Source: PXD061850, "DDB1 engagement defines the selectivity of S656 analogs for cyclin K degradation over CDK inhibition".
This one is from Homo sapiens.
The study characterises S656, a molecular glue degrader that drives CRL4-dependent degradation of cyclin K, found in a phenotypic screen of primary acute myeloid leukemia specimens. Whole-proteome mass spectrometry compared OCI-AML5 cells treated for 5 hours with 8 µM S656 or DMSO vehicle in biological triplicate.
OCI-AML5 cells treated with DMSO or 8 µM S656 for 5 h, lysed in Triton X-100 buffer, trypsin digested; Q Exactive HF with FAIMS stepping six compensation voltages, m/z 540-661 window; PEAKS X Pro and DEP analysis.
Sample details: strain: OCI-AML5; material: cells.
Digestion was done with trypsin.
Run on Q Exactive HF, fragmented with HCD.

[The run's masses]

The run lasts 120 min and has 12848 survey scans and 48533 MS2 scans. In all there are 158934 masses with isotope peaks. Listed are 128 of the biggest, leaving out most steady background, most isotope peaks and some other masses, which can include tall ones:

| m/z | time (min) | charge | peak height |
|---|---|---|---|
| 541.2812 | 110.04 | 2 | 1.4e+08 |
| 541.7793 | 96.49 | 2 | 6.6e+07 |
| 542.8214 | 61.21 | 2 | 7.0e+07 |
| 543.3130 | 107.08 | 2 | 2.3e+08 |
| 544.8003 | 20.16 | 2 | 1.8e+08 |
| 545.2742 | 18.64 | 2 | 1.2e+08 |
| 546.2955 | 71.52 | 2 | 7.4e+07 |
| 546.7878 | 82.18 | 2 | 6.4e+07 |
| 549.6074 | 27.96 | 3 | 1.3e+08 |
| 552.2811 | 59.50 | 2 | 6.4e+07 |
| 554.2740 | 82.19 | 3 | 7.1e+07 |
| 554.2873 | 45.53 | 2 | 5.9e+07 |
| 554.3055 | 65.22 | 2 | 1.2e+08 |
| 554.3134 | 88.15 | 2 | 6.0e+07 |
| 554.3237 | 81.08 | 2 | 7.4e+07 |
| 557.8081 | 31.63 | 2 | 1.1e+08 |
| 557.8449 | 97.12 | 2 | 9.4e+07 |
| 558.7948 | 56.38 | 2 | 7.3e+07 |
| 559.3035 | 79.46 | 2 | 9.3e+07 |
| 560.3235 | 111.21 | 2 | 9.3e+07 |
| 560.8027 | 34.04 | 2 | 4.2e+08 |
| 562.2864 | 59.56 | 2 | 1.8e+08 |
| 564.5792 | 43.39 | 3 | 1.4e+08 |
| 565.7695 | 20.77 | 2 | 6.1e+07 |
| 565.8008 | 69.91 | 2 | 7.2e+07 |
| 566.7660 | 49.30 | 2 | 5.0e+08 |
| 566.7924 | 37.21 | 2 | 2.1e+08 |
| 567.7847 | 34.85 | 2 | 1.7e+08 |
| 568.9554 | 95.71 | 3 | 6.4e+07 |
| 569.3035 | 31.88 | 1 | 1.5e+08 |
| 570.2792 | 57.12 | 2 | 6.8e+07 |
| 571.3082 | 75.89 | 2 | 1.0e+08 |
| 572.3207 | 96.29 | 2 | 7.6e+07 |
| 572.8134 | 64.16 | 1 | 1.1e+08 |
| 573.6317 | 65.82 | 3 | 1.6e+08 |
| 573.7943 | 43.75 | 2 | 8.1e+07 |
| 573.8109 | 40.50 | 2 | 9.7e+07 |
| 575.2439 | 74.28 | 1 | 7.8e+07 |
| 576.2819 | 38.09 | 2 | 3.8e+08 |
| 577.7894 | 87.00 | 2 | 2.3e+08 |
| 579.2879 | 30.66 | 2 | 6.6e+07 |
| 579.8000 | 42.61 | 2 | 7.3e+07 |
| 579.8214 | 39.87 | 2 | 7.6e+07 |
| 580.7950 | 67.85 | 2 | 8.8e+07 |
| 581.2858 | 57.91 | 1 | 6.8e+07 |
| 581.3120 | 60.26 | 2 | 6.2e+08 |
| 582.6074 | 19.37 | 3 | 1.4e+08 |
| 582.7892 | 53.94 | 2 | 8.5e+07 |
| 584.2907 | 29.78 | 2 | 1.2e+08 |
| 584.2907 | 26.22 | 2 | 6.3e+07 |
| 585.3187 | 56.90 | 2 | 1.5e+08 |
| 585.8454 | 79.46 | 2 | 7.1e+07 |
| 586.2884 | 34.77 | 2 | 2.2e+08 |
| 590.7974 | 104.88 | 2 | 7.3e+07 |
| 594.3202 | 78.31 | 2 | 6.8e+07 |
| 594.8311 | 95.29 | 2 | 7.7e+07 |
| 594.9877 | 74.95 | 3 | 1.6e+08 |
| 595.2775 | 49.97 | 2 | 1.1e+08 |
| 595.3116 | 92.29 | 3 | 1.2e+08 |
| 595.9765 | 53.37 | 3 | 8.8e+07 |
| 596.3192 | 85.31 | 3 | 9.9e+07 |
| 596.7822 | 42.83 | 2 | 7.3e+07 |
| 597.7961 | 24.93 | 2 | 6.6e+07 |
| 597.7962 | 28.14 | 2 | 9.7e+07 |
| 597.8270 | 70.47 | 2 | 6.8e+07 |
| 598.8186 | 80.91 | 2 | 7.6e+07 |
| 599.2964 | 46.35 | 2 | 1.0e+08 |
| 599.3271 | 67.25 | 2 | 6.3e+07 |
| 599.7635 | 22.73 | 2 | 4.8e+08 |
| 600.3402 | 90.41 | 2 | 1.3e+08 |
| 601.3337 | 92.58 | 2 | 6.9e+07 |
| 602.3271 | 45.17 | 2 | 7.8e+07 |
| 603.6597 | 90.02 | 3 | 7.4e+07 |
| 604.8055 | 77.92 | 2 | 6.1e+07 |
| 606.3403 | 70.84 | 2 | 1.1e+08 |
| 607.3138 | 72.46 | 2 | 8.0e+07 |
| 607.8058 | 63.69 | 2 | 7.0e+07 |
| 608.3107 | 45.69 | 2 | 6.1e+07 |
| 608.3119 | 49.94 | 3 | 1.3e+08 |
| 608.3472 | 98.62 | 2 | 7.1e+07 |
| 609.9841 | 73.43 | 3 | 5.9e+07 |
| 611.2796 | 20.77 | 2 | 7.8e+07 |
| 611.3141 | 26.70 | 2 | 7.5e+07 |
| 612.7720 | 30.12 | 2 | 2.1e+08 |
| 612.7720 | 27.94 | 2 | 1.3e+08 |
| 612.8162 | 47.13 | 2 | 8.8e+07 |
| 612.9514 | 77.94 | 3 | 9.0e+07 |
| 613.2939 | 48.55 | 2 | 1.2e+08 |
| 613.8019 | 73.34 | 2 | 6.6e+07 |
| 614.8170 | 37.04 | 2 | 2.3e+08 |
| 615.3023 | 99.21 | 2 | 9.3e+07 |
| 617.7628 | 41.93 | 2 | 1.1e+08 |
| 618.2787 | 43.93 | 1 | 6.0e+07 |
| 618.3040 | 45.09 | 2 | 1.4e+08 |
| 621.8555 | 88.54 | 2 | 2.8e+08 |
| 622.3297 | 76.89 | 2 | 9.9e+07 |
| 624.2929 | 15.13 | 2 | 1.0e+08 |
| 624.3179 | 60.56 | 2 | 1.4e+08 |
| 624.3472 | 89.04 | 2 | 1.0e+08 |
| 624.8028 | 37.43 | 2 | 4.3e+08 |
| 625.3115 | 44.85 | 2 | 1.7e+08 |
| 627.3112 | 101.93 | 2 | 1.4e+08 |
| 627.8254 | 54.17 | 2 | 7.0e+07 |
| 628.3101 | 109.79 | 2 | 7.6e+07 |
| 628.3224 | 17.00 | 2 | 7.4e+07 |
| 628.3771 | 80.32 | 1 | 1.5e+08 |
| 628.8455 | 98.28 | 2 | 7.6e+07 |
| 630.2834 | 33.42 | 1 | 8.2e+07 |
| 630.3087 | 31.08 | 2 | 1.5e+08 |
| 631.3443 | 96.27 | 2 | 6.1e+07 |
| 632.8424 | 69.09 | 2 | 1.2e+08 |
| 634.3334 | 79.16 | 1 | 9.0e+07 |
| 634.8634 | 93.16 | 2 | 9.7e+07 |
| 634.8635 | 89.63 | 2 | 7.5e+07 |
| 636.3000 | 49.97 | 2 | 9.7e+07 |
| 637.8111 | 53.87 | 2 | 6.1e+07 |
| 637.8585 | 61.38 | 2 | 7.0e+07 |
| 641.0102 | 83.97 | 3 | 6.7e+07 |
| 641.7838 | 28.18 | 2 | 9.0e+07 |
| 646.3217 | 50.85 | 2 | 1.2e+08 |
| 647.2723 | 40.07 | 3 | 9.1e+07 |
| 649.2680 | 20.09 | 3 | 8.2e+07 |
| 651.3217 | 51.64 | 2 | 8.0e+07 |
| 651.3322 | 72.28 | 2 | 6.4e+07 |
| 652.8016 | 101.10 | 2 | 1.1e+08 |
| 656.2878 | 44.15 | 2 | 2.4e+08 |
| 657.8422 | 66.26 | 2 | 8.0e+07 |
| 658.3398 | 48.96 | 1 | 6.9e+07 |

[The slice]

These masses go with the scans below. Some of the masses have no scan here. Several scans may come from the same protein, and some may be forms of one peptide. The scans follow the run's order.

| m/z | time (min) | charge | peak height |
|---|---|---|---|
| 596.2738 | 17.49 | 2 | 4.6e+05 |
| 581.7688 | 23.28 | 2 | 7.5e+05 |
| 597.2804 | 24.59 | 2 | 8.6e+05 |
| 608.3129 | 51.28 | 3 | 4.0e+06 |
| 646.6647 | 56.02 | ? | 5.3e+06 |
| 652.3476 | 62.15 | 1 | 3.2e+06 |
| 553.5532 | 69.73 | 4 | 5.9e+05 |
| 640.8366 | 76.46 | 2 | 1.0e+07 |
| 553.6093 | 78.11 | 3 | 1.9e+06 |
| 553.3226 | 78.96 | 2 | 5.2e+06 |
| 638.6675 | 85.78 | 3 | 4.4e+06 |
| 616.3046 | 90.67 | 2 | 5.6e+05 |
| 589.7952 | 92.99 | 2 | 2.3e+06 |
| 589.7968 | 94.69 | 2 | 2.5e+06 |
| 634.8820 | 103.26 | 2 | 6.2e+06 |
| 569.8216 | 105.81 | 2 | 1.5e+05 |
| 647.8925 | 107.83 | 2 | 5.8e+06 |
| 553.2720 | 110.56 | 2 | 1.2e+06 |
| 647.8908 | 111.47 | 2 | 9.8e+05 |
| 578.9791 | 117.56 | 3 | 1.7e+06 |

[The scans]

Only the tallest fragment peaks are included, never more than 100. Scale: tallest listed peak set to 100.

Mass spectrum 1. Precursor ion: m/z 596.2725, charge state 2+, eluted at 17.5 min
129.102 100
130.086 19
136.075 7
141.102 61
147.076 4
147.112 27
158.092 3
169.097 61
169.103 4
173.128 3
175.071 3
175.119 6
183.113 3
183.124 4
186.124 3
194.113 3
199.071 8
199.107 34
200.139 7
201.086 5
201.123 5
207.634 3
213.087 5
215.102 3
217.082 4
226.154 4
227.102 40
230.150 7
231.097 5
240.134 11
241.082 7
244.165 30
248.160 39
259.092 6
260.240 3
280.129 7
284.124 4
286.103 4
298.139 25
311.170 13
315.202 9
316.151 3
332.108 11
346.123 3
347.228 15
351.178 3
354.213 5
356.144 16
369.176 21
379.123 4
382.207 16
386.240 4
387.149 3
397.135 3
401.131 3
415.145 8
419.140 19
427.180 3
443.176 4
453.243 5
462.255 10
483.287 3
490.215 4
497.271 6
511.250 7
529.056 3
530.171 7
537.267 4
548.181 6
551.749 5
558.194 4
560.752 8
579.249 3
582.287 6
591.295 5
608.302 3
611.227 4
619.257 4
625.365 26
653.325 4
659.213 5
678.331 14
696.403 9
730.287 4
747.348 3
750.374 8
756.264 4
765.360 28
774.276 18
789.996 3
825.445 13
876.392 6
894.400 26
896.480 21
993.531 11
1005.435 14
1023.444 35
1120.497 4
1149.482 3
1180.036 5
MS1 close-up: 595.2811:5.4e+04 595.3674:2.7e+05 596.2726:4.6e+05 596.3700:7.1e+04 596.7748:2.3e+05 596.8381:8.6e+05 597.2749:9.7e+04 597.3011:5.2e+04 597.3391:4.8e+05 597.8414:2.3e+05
Peak labels:
129.102: y1-H2O
130.086: y1-NH3
141.102: a2
147.112: y1
169.097: b2
230.150: y2-H2O
248.160: y2
280.129: b3-H2O
298.139: b3
316.151: internal DVT
332.108: internal SED
346.123: internal EES
347.228: y3
356.144: internal PEE
419.140: internal SSED
427.180: b4
443.176: internal PEES
462.255: y4
551.749: y10-H2O++
560.752: y10++
591.295: y5
678.331: y6
730.287: b7
747.348: y7-H2O
765.360: y7
876.392: y8-H2O
894.400: y8
1005.435: y9-H2O
1023.444: y9
1120.497: y10
Peptide call: APEESSEDVTK, probability 99%
Likely interfering peptide: AKPAEAPAAAAPK, charge 2, m/z 596.84; its peaks: b2 200.139, y2 244.165, y3 315.202, y4 386.240, b5 497.271, y7 625.365, y8 696.403, y9 825.445, y10 896.480, y11 993.531

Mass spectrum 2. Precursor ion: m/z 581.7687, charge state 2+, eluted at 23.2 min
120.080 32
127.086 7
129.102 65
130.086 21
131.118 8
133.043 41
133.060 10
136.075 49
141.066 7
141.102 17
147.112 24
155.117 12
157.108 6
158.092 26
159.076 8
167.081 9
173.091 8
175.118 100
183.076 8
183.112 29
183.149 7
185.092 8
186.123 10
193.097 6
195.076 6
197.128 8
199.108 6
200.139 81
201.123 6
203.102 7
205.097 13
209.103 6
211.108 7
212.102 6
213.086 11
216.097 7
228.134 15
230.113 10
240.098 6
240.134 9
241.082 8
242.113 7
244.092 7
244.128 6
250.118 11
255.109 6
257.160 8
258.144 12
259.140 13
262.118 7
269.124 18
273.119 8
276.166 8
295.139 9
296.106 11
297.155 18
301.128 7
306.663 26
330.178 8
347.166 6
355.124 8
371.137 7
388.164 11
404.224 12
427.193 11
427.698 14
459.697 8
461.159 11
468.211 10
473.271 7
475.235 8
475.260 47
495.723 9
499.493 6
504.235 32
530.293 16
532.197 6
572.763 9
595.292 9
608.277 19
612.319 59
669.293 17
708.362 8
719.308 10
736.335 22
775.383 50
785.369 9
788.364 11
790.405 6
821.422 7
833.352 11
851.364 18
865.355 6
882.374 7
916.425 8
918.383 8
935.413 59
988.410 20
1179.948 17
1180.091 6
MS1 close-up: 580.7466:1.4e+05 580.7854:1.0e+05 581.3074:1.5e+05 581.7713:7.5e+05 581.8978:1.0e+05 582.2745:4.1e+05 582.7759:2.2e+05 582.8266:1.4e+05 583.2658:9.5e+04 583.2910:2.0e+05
Peak labels:
120.080: imm. F
157.108: y1-H2O
158.092: y1-NH3
175.118: y1
262.118: internal GGF
273.119: y2-NH3
295.139: b2-NH3
347.166: y3
427.193: b3
495.723: y9-NH3++
504.235: y9++
572.763: prec-H2O++
608.277: y6
669.293: b6
719.308: y7-NH3
736.335: y7
833.352: y8-H2O
851.364: y8
988.410: b9
Peptide call: (+26.02)-ERDQGGFGDR, probability 60% / none of these, probability 40%

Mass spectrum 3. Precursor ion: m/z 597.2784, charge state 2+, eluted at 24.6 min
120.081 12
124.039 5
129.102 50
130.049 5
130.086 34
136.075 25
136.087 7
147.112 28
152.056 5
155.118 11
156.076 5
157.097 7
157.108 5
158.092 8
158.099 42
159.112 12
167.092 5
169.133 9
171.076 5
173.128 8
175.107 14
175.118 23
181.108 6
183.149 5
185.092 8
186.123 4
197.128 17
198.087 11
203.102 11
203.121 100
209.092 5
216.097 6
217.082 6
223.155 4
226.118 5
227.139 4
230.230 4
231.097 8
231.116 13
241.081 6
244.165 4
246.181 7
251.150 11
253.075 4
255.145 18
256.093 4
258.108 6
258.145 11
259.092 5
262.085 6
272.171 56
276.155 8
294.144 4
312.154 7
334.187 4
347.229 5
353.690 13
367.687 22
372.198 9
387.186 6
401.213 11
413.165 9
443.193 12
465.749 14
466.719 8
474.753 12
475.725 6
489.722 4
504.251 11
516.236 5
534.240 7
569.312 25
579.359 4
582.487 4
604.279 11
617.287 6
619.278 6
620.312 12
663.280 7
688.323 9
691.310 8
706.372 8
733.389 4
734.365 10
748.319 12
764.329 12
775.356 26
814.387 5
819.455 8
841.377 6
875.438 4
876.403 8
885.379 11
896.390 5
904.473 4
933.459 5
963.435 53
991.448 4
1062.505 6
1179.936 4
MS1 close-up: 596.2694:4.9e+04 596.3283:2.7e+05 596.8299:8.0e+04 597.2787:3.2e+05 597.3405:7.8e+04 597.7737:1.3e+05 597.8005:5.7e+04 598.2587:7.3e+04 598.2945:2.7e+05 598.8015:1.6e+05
Peak labels:
157.108: y1-H2O
158.092: y1-NH3
175.118: y1
203.121: a2
231.116: b2
255.145: y2-NH3
272.171: y2
401.213: y3
516.236: y4
617.287: y5
688.323: y6
775.356: y7
876.403: y8
963.435: y9
1062.505: y10
Peptide call: MVSTSATDEPR, probability 99%

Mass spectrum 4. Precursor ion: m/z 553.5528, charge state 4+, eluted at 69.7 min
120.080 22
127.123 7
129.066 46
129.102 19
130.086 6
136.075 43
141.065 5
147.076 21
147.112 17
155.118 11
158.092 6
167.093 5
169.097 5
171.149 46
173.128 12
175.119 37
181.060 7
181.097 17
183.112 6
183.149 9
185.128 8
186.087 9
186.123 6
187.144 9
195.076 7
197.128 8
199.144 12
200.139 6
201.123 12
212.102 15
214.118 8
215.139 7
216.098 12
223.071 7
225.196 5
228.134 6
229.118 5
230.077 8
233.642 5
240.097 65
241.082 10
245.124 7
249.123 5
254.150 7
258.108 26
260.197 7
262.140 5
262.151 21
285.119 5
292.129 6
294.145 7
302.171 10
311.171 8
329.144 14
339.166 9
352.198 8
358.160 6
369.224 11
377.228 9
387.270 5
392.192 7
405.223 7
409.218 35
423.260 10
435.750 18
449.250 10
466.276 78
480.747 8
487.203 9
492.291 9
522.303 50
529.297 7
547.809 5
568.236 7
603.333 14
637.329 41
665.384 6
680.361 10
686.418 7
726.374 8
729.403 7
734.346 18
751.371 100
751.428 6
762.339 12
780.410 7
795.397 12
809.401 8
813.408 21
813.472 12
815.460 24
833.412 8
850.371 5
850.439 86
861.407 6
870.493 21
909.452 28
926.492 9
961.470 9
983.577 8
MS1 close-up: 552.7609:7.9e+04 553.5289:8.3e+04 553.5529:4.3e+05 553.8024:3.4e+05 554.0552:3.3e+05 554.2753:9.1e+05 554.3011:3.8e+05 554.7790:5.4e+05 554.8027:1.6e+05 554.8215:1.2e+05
Peak labels:
127.123: a1
155.118: b1
158.092: y1-NH3
175.119: y1
233.642: y4++
302.171: y5++
352.198: y3-NH3
369.224: y3
405.223: internal GPIH
435.750: y8++
449.250: y4-NH3
466.276: y4
492.291: y9++
547.809: y10-NH3++
603.333: y5
726.374: b7
795.397: b8-H2O
813.408: b8
813.472: y7
870.493: y8
926.492: b9
983.577: y9
Peptide call: (+26.02)-KLASQGDSISSQLGPIHPPPR, probability 65% / none of these, probability 35%

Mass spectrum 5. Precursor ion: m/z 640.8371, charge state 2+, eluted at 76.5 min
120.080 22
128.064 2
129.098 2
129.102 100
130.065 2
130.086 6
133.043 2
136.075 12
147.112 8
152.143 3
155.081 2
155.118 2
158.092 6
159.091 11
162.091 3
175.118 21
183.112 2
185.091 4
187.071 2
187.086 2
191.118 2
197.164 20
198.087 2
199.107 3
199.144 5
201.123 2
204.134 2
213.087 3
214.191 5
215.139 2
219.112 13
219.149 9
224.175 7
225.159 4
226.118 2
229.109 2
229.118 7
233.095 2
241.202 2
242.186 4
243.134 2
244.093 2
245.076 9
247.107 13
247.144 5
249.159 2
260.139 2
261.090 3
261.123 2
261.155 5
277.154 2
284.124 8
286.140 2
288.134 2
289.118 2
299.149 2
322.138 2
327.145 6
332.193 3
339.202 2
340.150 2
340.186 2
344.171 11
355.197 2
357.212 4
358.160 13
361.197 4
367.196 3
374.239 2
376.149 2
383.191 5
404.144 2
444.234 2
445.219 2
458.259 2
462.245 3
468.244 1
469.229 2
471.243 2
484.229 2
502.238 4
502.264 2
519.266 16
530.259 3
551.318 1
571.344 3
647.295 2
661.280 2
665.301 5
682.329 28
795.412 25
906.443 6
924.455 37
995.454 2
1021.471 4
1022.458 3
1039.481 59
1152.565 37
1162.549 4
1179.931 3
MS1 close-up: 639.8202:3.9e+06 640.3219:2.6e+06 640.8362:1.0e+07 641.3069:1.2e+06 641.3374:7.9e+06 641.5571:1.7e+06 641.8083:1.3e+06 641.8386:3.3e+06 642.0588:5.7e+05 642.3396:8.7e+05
Peak labels:
136.075: imm. Y
158.092: y1-NH3
159.091: imm. W
175.118: y1
201.123: internal LD-CO
214.191: a2
215.139: internal EL-CO
224.175: b2-H2O
225.159: b2-NH3
229.118: internal LD
242.186: b2
243.134: internal EL
245.076: internal DE
249.159: internal LY-CO
260.139: internal TW-CO
277.154: internal LY
288.134: internal TW
322.138: internal YGT
339.202: b3-H2O
340.150: internal LDE-H2O
340.186: b3-NH3
344.171: y2-NH3
357.212: b3
358.160: internal LDE
361.197: y2
444.234: y3-H2O
445.219: y3-NH3
462.245: y3
468.244: b4-H2O
469.229: b4-NH3
471.243: internal LDEL
502.238: y4-NH3
519.266: y4
665.301: y5-NH3
682.329: y5
795.412: y6
906.443: y7-H2O
924.455: y7
1021.471: y8-H2O
1022.458: y8-NH3
1039.481: y8
1152.565: y9
Peptide call: KLDELYGTWR, probability 99%

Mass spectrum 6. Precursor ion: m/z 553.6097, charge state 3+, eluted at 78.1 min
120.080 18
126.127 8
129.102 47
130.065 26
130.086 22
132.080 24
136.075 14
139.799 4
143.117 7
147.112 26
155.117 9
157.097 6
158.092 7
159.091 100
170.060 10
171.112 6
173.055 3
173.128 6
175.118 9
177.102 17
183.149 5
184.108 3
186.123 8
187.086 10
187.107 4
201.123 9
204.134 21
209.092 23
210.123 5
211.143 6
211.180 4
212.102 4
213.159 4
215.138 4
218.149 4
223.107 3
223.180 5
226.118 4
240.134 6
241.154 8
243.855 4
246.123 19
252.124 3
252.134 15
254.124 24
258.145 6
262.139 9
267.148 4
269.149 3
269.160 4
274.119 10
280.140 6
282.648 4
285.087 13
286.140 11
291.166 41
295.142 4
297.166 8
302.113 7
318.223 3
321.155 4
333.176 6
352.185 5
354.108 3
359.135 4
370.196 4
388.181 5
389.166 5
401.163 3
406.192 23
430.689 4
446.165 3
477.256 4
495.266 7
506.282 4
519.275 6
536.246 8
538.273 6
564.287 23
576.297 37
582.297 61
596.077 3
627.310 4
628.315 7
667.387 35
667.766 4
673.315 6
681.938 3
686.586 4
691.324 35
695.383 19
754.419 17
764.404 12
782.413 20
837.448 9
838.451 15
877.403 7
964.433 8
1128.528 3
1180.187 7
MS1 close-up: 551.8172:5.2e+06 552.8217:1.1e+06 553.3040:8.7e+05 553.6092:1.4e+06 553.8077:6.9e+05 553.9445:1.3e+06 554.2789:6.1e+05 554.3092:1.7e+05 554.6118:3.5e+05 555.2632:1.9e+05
Peak labels:
129.102: y1-H2O
130.086: y1-NH3
143.117: internal GL-CO
147.112: y1
159.091: imm. W
171.112: internal GL
173.055: internal DG
173.128: internal SI-CO
186.123: y2-H2O
187.107: y2-NH3
201.123: internal SI
204.134: y2
246.123: internal SW-CO
274.119: internal SW
280.140: b2-NH3
282.648: b5-H2O++
286.140: internal PTS
291.166: y3
297.166: b2
302.113: internal WD
359.135: internal WDG
388.181: y4-H2O
389.166: y4-NH3
401.163: internal DGLD
406.192: y4
430.689: y8-NH3++
446.165: internal SWDG
477.256: b4-H2O
495.266: b4
519.275: y5
564.287: b5-H2O
576.297: y6
582.297: b5
627.310: b11++
667.387: a6
673.315: y7-H2O
691.324: y7
695.383: b6
754.419: a7
764.404: b7-H2O
782.413: b7
877.403: y8
964.433: y9
Peptide call: (+26.02)-NRPTSISWDGLDSGK, probability 90%

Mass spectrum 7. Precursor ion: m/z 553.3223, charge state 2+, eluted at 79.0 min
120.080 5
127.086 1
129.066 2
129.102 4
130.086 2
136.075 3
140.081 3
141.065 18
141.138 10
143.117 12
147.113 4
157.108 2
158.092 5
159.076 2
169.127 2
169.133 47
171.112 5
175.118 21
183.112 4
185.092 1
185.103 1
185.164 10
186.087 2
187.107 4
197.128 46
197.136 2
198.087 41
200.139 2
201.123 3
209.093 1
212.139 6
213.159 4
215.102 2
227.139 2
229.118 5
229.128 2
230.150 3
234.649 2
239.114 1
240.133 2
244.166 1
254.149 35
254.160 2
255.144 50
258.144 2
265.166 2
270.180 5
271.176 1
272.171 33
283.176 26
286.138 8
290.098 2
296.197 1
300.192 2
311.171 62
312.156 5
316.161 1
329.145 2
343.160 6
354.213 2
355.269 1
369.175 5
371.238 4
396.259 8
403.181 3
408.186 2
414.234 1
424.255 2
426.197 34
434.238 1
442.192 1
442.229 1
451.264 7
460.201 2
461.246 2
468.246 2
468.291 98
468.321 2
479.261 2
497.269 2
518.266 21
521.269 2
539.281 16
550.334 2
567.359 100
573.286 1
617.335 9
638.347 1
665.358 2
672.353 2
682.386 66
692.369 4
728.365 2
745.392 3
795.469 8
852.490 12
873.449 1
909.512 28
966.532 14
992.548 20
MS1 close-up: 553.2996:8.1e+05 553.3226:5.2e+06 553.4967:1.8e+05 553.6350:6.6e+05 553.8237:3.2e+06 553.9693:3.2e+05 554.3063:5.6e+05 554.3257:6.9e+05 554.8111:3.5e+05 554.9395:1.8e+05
Peak labels:
143.117: internal GI-CO
157.108: y1-H2O
158.092: y1-NH3
169.133: a2
171.112: internal GI
175.118: y1
187.107: internal DV-CO
197.128: b2
201.123: internal ID-CO
215.102: internal DV
229.118: internal ID
254.149: b3
254.160: y2-H2O
255.144: y2-NH3
272.171: y2
283.176: a4
286.138: internal GID
296.197: internal VPV
311.171: b4
312.156: internal DVP
343.160: internal GGID
354.213: y3-NH3
371.238: y3
396.259: a5
424.255: b5
451.264: y4-NH3
468.291: y4
521.269: b6-H2O
539.281: b6
550.334: y5-NH3
567.359: y5
638.347: b7
665.358: y6-NH3
682.386: y6
795.469: y7
852.490: y8
909.512: y9
966.532: y10
Peptide call: (+26.02)-IGGGIDVPVPR, probability 90%

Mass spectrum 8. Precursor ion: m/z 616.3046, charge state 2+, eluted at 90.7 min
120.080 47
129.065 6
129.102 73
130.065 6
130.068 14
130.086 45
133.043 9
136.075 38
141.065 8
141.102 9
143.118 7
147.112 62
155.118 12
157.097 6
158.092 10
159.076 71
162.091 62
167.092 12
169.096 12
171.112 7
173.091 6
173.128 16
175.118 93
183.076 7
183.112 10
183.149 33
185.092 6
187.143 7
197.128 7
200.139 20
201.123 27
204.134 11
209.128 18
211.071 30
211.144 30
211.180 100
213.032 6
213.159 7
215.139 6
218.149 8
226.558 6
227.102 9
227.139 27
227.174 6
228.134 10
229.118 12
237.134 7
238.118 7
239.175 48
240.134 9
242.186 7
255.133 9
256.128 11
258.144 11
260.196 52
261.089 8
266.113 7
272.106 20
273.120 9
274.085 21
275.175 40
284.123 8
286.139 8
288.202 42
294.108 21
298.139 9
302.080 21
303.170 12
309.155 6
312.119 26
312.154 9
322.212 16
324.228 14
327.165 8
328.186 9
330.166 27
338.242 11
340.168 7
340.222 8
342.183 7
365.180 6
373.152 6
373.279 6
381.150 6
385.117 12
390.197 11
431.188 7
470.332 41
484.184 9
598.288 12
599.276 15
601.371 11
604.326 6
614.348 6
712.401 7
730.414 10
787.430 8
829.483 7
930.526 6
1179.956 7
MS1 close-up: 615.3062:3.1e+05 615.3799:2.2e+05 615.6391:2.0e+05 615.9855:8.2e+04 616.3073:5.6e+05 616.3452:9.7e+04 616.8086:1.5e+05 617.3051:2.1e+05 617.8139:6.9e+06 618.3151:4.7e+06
Peak labels:
129.102: y1-H2O
130.086: y1-NH3
133.043: imm. C(cam)
147.112: y1
242.186: y2-H2O
260.196: y2
274.085: a2
302.080: b2
373.279: y3
385.117: b3-H2O
470.332: y4
484.184: b4-H2O
601.371: y5
712.401: y6-H2O
730.414: y6
829.483: y7
930.526: y8
Peptide call: (+26.02)-DC(+57.02)TVEMPILK, probability 90%

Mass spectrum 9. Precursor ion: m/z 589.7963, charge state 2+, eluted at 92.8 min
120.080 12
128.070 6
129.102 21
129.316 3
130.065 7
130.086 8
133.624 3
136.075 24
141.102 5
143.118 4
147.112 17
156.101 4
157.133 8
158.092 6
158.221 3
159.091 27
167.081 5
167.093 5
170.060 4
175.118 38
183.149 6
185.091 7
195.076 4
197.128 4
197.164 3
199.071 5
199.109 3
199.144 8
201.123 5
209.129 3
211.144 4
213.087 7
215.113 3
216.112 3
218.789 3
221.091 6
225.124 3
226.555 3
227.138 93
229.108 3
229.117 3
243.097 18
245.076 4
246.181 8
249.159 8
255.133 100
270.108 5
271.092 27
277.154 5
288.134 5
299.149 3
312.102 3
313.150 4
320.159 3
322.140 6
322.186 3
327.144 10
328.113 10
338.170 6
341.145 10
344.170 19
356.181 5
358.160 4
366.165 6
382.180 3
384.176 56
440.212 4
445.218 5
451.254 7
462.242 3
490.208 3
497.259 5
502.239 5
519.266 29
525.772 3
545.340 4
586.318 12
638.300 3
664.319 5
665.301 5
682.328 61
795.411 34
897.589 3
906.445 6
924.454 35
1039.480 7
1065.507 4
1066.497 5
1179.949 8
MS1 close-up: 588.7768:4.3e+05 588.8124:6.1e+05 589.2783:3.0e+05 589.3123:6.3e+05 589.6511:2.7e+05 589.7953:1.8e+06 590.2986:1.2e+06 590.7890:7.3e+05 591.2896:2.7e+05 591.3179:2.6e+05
Relative to scan 5, the neutral mass is about 102.08 Da lighter. Recurring here: scan 5's y1, y3, y4, y5, y6, y7 and y8. Shifted by that mass: that scan's b3 to 255.133 (b2 here).
Peak labels:
136.075: imm. Y
158.092: y1-NH3
159.091: imm. W
175.118: y1
221.091: internal YG
227.138: a2
245.076: internal DE
249.159: internal LY-CO
255.133: b2
277.154: internal LY
288.134: internal TW
322.140: internal YGT
344.170: y2-NH3
356.181: a3
358.160: internal DEL
366.165: b3-H2O
384.176: b3
445.218: y3-NH3
462.242: y3
497.259: b4
502.239: y4-NH3
519.266: y4
664.319: y5-H2O
665.301: y5-NH3
682.328: y5
795.411: y6
906.445: y7-H2O
924.454: y7
1039.480: y8
Peptide call: (+26.02)-LDELYGTWR, probability 85% / none of these, probability 15%

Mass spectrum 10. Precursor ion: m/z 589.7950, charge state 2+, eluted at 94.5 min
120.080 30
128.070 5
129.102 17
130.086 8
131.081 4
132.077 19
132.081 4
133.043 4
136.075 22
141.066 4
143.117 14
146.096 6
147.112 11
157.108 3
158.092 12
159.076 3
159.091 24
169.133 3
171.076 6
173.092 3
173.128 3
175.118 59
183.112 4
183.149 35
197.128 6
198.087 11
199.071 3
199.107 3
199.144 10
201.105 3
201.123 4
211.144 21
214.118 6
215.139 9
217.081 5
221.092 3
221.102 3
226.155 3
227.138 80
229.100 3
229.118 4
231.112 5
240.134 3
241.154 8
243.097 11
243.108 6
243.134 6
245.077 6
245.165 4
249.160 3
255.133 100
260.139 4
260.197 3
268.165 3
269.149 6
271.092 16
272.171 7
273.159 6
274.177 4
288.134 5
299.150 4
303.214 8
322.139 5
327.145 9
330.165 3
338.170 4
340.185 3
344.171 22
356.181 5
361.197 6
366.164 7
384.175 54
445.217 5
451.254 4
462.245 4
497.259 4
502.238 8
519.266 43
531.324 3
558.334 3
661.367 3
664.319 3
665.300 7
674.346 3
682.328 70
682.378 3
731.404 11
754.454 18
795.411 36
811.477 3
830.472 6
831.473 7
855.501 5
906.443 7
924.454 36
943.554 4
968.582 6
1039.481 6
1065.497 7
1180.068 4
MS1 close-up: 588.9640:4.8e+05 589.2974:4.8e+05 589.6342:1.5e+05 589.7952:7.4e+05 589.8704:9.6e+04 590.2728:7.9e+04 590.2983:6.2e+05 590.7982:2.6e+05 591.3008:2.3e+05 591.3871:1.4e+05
The same precursor as scan 9, but 2 min later. Recurring here: that scan's b4, y1, y3, y4, y5, y6, y7 and y8.
Peak labels:
131.081: internal GT-CO
136.075: imm. Y
141.066: internal GT-H2O
157.108: y1-H2O
158.092: y1-NH3
159.076: internal GT
159.091: imm. W
175.118: y1
215.139: internal EL-CO
217.081: internal DE-CO
221.092: internal YG
227.138: a2
243.134: internal EL
245.077: internal DE
255.133: b2
260.139: y4++
288.134: internal TW
322.139: internal YGT
344.171: y2-NH3
356.181: a3
361.197: y2
366.164: b3-H2O
384.175: b3
445.217: y3-NH3
462.245: y3
497.259: b4
502.238: y4-NH3
519.266: y4
664.319: y5-H2O
665.300: y5-NH3
682.328: y5
795.411: y6
906.443: y7-H2O
924.454: y7
1039.481: y8
Peptide call: (+26.02)-LDELYGTWR, probability 85% / none of these, probability 15%

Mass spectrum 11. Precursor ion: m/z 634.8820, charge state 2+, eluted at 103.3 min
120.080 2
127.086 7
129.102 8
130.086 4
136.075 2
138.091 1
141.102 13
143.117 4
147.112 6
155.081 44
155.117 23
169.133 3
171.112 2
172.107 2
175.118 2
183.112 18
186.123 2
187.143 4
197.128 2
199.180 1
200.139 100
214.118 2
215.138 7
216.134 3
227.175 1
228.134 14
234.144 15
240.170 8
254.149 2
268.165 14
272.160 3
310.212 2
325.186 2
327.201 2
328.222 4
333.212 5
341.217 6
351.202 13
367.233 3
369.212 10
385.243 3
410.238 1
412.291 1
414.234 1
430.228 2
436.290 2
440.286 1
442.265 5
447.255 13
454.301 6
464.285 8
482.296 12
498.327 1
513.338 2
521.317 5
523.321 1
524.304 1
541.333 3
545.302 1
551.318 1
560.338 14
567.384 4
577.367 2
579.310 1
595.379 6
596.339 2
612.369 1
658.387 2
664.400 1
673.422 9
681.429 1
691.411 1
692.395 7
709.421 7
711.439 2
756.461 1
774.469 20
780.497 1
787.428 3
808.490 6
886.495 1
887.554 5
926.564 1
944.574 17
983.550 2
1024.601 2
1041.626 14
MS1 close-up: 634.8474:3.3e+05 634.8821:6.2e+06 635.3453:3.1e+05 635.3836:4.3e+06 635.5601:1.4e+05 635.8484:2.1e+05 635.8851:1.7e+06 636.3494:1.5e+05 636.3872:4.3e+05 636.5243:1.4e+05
Peak labels:
127.086: internal PG-CO
129.102: y1-H2O
130.086: y1-NH3
147.112: y1
155.081: internal PG
186.123: internal NV-CO
187.143: internal IT-CO
197.128: internal IT-H2O
199.180: internal LL-CO
200.139: a2
214.118: internal NV
215.138: internal IT
216.134: y2-H2O
227.175: internal LL
228.134: b2
234.144: y2
254.149: internal GIT-H2O
268.165: internal IPG
272.160: internal GIT
310.212: internal ITL-H2O
325.186: b3
327.201: internal LNV
328.222: internal ITL
333.212: y3
341.217: internal LLN
369.212: internal PGIT
385.243: internal GITL
414.234: internal LNVS
430.228: y4-NH3
440.286: internal LLNV
442.265: internal TLLN
447.255: y4
482.296: internal PGITL
521.317: y10++
560.338: y5
579.310: b6-NH3
595.379: internal PGITLL
596.339: b6
673.422: y6
681.429: a7
691.411: b7-H2O
692.395: b7-NH3
709.421: b7
756.461: y7-H2O
774.469: y7
887.554: y8
926.564: y9-H2O
944.574: y9
1024.601: y10-NH3
1041.626: y10
Peptide call: NIPGITLLNVSK, probability 99%
Likely interfering peptide: GLDPVEILQER, charge 2, m/z 634.85; its peaks: b2 171.112, y1 175.118, y4 545.302, y5 658.387, y6 787.428, y7 886.495, y8 983.550

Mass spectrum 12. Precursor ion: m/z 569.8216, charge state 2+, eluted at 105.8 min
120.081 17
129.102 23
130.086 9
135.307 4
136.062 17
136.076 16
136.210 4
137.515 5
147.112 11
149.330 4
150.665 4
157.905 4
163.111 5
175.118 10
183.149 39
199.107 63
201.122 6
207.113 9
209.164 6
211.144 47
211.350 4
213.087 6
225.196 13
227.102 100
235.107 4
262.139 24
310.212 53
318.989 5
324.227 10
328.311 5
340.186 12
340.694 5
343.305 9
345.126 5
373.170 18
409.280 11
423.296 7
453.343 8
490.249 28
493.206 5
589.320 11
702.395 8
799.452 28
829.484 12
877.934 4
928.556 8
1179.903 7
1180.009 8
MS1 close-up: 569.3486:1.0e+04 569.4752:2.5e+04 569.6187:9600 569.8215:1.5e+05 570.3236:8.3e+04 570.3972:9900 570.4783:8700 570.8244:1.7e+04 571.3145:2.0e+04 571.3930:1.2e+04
Peak labels:
129.102: y1-H2O
130.086: y1-NH3
147.112: y1
183.149: internal LP-CO
199.107: a2
211.144: internal LP
227.102: b2
262.139: y2
310.212: internal PLV
324.227: internal LPL
340.186: b3
373.170: y3-H2O
409.280: internal PLVV
423.296: internal LPLV
490.249: y4
589.320: y5
702.395: y6
799.452: y7
Peptide call: PELPLVVEDK, probability 99%

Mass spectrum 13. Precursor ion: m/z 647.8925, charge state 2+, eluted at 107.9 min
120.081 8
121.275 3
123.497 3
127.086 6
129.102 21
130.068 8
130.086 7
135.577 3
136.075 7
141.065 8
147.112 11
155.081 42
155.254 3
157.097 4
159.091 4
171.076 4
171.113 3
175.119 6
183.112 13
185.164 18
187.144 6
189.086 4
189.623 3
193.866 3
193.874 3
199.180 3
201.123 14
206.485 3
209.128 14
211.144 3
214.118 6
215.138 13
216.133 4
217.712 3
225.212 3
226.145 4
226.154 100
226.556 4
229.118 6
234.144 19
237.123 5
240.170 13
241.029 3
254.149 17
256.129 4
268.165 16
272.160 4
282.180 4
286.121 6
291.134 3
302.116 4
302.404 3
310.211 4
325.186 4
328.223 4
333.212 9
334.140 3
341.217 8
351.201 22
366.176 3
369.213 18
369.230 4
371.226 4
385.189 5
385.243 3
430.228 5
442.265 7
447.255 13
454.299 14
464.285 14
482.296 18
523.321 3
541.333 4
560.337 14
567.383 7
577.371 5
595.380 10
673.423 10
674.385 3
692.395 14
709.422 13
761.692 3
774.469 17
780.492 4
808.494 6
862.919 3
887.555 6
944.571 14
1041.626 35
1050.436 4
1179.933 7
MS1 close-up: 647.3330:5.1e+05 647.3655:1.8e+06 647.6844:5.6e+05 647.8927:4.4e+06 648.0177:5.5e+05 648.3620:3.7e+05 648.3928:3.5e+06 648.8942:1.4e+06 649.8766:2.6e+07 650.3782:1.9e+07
Compared with scan 11, this peptide measures about 26.02 Da heavier. Shared peaks include scan 11's y3, y4, y5, y6, y7, y8, y9 and y10. Shifted by that mass: that scan's b2 to 254.149, b3 to 351.201.
Peak labels:
127.086: internal PG-CO
129.102: y1-H2O
130.086: y1-NH3
141.065: b1
147.112: y1
155.081: internal PG
171.113: internal GI
187.144: internal IT-CO
211.144: internal IP
214.118: internal NV
215.138: internal IT
216.133: y2-H2O
226.154: a2
234.144: y2
237.123: b2-NH3
254.149: b2
268.165: internal IPG
272.160: internal GIT
310.211: internal ITL-H2O
328.223: internal ITL
333.212: y3
341.217: internal LLN
351.201: b3
369.213: internal PGIT
385.243: internal GITL
430.228: y4-NH3
442.265: internal TLLN
447.255: y4
482.296: internal PGITL
560.337: y5
595.380: internal PGITLL
673.423: y6
774.469: y7
887.555: y8
944.571: y9
1041.626: y10
Peptide call: (+26.02)-NIPGITLLNVSK, probability 85% / none of these, probability 15%

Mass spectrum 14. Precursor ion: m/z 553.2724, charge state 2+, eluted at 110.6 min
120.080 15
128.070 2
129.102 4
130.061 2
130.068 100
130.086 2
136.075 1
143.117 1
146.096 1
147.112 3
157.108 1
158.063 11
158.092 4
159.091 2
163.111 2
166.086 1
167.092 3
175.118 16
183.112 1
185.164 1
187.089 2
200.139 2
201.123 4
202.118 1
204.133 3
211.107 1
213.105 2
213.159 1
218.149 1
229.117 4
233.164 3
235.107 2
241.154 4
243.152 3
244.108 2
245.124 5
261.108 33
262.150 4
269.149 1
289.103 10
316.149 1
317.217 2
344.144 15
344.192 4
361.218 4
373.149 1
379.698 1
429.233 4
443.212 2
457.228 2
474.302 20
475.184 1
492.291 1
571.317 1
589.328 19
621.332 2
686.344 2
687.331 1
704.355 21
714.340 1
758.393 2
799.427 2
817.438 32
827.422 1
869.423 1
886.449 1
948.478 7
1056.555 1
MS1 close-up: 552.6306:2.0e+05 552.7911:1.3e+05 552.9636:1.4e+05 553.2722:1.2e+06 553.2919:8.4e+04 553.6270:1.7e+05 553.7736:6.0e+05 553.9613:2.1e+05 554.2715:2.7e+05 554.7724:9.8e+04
Peak labels:
130.068: a1
157.108: y1-H2O
158.063: b1
158.092: y1-NH3
175.118: y1
185.164: internal IV-CO
201.123: internal LD-CO
213.159: internal IV
229.117: internal LD
245.124: y2-NH3
261.108: a2
262.150: y2
289.103: b2
344.144: internal LDD
344.192: y3-NH3
361.218: y3
443.212: internal DDIV
457.228: internal LDDI
474.302: y4
475.184: internal MLDD
571.317: y5-H2O
589.328: y5
686.344: y6-H2O
687.331: y6-NH3
704.355: y6
799.427: y7-H2O
817.438: y7
948.478: y8
Peptide call: (+26.02)-MMLDDIVSR, probability 90%

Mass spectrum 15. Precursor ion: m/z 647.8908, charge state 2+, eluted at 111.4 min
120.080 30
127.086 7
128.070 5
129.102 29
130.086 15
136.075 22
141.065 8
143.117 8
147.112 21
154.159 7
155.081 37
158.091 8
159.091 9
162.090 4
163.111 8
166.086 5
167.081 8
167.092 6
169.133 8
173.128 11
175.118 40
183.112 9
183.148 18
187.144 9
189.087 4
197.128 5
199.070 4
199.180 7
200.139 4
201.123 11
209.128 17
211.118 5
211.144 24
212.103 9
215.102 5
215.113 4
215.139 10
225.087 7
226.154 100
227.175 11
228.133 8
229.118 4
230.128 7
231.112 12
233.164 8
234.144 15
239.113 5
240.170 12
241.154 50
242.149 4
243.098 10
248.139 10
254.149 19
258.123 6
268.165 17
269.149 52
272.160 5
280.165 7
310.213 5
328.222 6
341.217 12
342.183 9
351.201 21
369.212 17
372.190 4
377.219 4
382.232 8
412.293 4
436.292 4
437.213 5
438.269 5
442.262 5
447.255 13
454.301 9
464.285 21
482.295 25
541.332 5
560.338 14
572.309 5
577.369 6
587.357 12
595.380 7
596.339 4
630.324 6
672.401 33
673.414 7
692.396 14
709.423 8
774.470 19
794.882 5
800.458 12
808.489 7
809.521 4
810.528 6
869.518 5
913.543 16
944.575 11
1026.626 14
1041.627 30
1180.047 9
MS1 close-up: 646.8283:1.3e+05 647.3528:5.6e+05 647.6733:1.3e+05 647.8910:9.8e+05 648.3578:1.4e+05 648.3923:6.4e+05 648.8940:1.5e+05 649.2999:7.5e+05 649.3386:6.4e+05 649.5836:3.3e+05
The same precursor as scan 13, but 4 min later. Shared peaks include scan 13's b3, y1, y2, y4, y5, y7, y9 and y10.
Peak labels:
129.102: y1-H2O
130.086: y1-NH3
141.065: b1
147.112: y1
226.154: a2
234.144: y2
254.149: b2
268.165: internal IPG
272.160: internal GIT
310.213: internal ITL-H2O
328.222: internal ITL
341.217: internal LLN
351.201: b3
369.212: internal PGIT
442.262: internal TLLN
447.255: y4
482.295: internal PGITL
560.338: y5
595.380: internal PGITLL
774.470: y7
944.575: y9
1041.627: y10
Peptide call: (+26.02)-NIPGITLLNVSK, probability 85% / none of these, probability 15%

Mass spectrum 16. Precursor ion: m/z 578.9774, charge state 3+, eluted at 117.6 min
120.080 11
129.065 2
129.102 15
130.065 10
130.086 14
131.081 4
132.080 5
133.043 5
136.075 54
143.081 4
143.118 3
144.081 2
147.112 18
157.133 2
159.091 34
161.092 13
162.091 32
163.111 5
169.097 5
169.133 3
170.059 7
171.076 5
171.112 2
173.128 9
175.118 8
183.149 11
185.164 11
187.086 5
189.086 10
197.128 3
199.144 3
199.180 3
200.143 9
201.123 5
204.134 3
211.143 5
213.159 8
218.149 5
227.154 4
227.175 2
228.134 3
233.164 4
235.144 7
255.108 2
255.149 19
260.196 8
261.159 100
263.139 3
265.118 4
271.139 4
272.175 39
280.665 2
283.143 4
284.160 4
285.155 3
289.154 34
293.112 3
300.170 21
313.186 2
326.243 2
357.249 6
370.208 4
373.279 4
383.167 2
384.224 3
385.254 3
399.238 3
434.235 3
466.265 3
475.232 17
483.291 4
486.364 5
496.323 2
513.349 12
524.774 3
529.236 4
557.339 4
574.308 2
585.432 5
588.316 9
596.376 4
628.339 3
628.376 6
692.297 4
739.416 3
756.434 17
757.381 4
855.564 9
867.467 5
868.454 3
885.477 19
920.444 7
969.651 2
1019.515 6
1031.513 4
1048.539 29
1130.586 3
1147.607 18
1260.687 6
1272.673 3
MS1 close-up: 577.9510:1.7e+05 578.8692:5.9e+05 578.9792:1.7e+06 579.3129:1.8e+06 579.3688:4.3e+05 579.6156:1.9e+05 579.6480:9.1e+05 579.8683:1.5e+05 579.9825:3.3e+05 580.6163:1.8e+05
Peak labels:
129.102: y1-H2O
130.086: y1-NH3
136.075: imm. Y
147.112: y1
159.091: imm. W
162.091: a1
183.149: internal PL-CO
185.164: internal LV-CO
211.143: internal PL
213.159: internal LV
235.144: internal VY-CO
260.196: y2
261.159: a2
263.139: internal VY
265.118: internal YE-CO
272.175: internal WL-CO
289.154: b2
293.112: internal YE
300.170: internal WL
357.249: y3
370.208: y6-NH3++
399.238: internal VWL
434.235: y7-H2O++
475.232: b3
496.323: y4-NH3
513.349: y4
524.774: y8++
529.236: internal EQDR
574.308: y9++
588.316: b4
628.376: y5
756.434: y6
867.467: y7-H2O
868.454: y7-NH3
885.477: y7
1031.513: y8-NH3
1048.539: y8
1130.586: y9-NH3
1147.607: y9
1260.687: y10
Peptide call: (+26.02)-YVWLVYEQDRPLK, probability 90%

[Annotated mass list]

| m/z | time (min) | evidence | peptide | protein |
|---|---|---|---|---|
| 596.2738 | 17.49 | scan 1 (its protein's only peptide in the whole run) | APEESSEDVTK | DCAF6 (rests on one peptide) |
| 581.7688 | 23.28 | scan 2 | (+26.02)-ERDQGGFGDR (uncertain) | KHSRP, if the peptide is right |
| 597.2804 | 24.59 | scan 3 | MVSTSATDEPR | PNPLA6 |
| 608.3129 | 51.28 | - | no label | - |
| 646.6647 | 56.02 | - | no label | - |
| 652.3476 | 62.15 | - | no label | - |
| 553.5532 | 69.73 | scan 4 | (+26.02)-KLASQGDSISSQLGPIHPPPR (uncertain) | KHSRP, if the peptide is right |
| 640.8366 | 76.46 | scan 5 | KLDELYGTWR | RPL4 |
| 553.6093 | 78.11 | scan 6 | (+26.02)-NRPTSISWDGLDSGK | PEBP1 |
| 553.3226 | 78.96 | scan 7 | (+26.02)-IGGGIDVPVPR | KHSRP |
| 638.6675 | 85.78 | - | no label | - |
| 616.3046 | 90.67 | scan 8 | (+26.02)-DC(+57.02)TVEMPILK | CTBP1 (or a close relative) |
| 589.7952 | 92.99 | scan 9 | (+26.02)-LDELYGTWR | RPL4 |
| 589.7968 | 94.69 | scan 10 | (+26.02)-LDELYGTWR | RPL4 |
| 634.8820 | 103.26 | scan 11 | NIPGITLLNVSK | RPL4 |
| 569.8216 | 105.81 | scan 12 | PELPLVVEDK | RPL4 |
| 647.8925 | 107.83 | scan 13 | (+26.02)-NIPGITLLNVSK | RPL4 |
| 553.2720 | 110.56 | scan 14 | (+26.02)-MMLDDIVSR | KHSRP |
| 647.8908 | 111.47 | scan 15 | (+26.02)-NIPGITLLNVSK | RPL4 |
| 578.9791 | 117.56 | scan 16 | (+26.02)-YVWLVYEQDRPLK | PEBP1 |

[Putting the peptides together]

- Scans 5, 9, 10, 11, 12, 13 and 15: 4 peptides of Large ribosomal subunit protein uL4 (RPL4, P36578). These scans cover residues 148-157, 223-234 and 259-268 of its 427 residues.
- Scans 6 and 16: 2 peptides of Phosphatidylethanolamine-binding protein 1 (PEBP1, P30086). These scans cover residues 48-62 and 120-132 of its 187 residues.
- Scans 7 and 14: 2 peptides of Far upstream element-binding protein 2 (KHSRP, Q92945). These scans cover residues 206-214 and 321-331 of its 711 residues. Scans 2 and 4 may belong here too.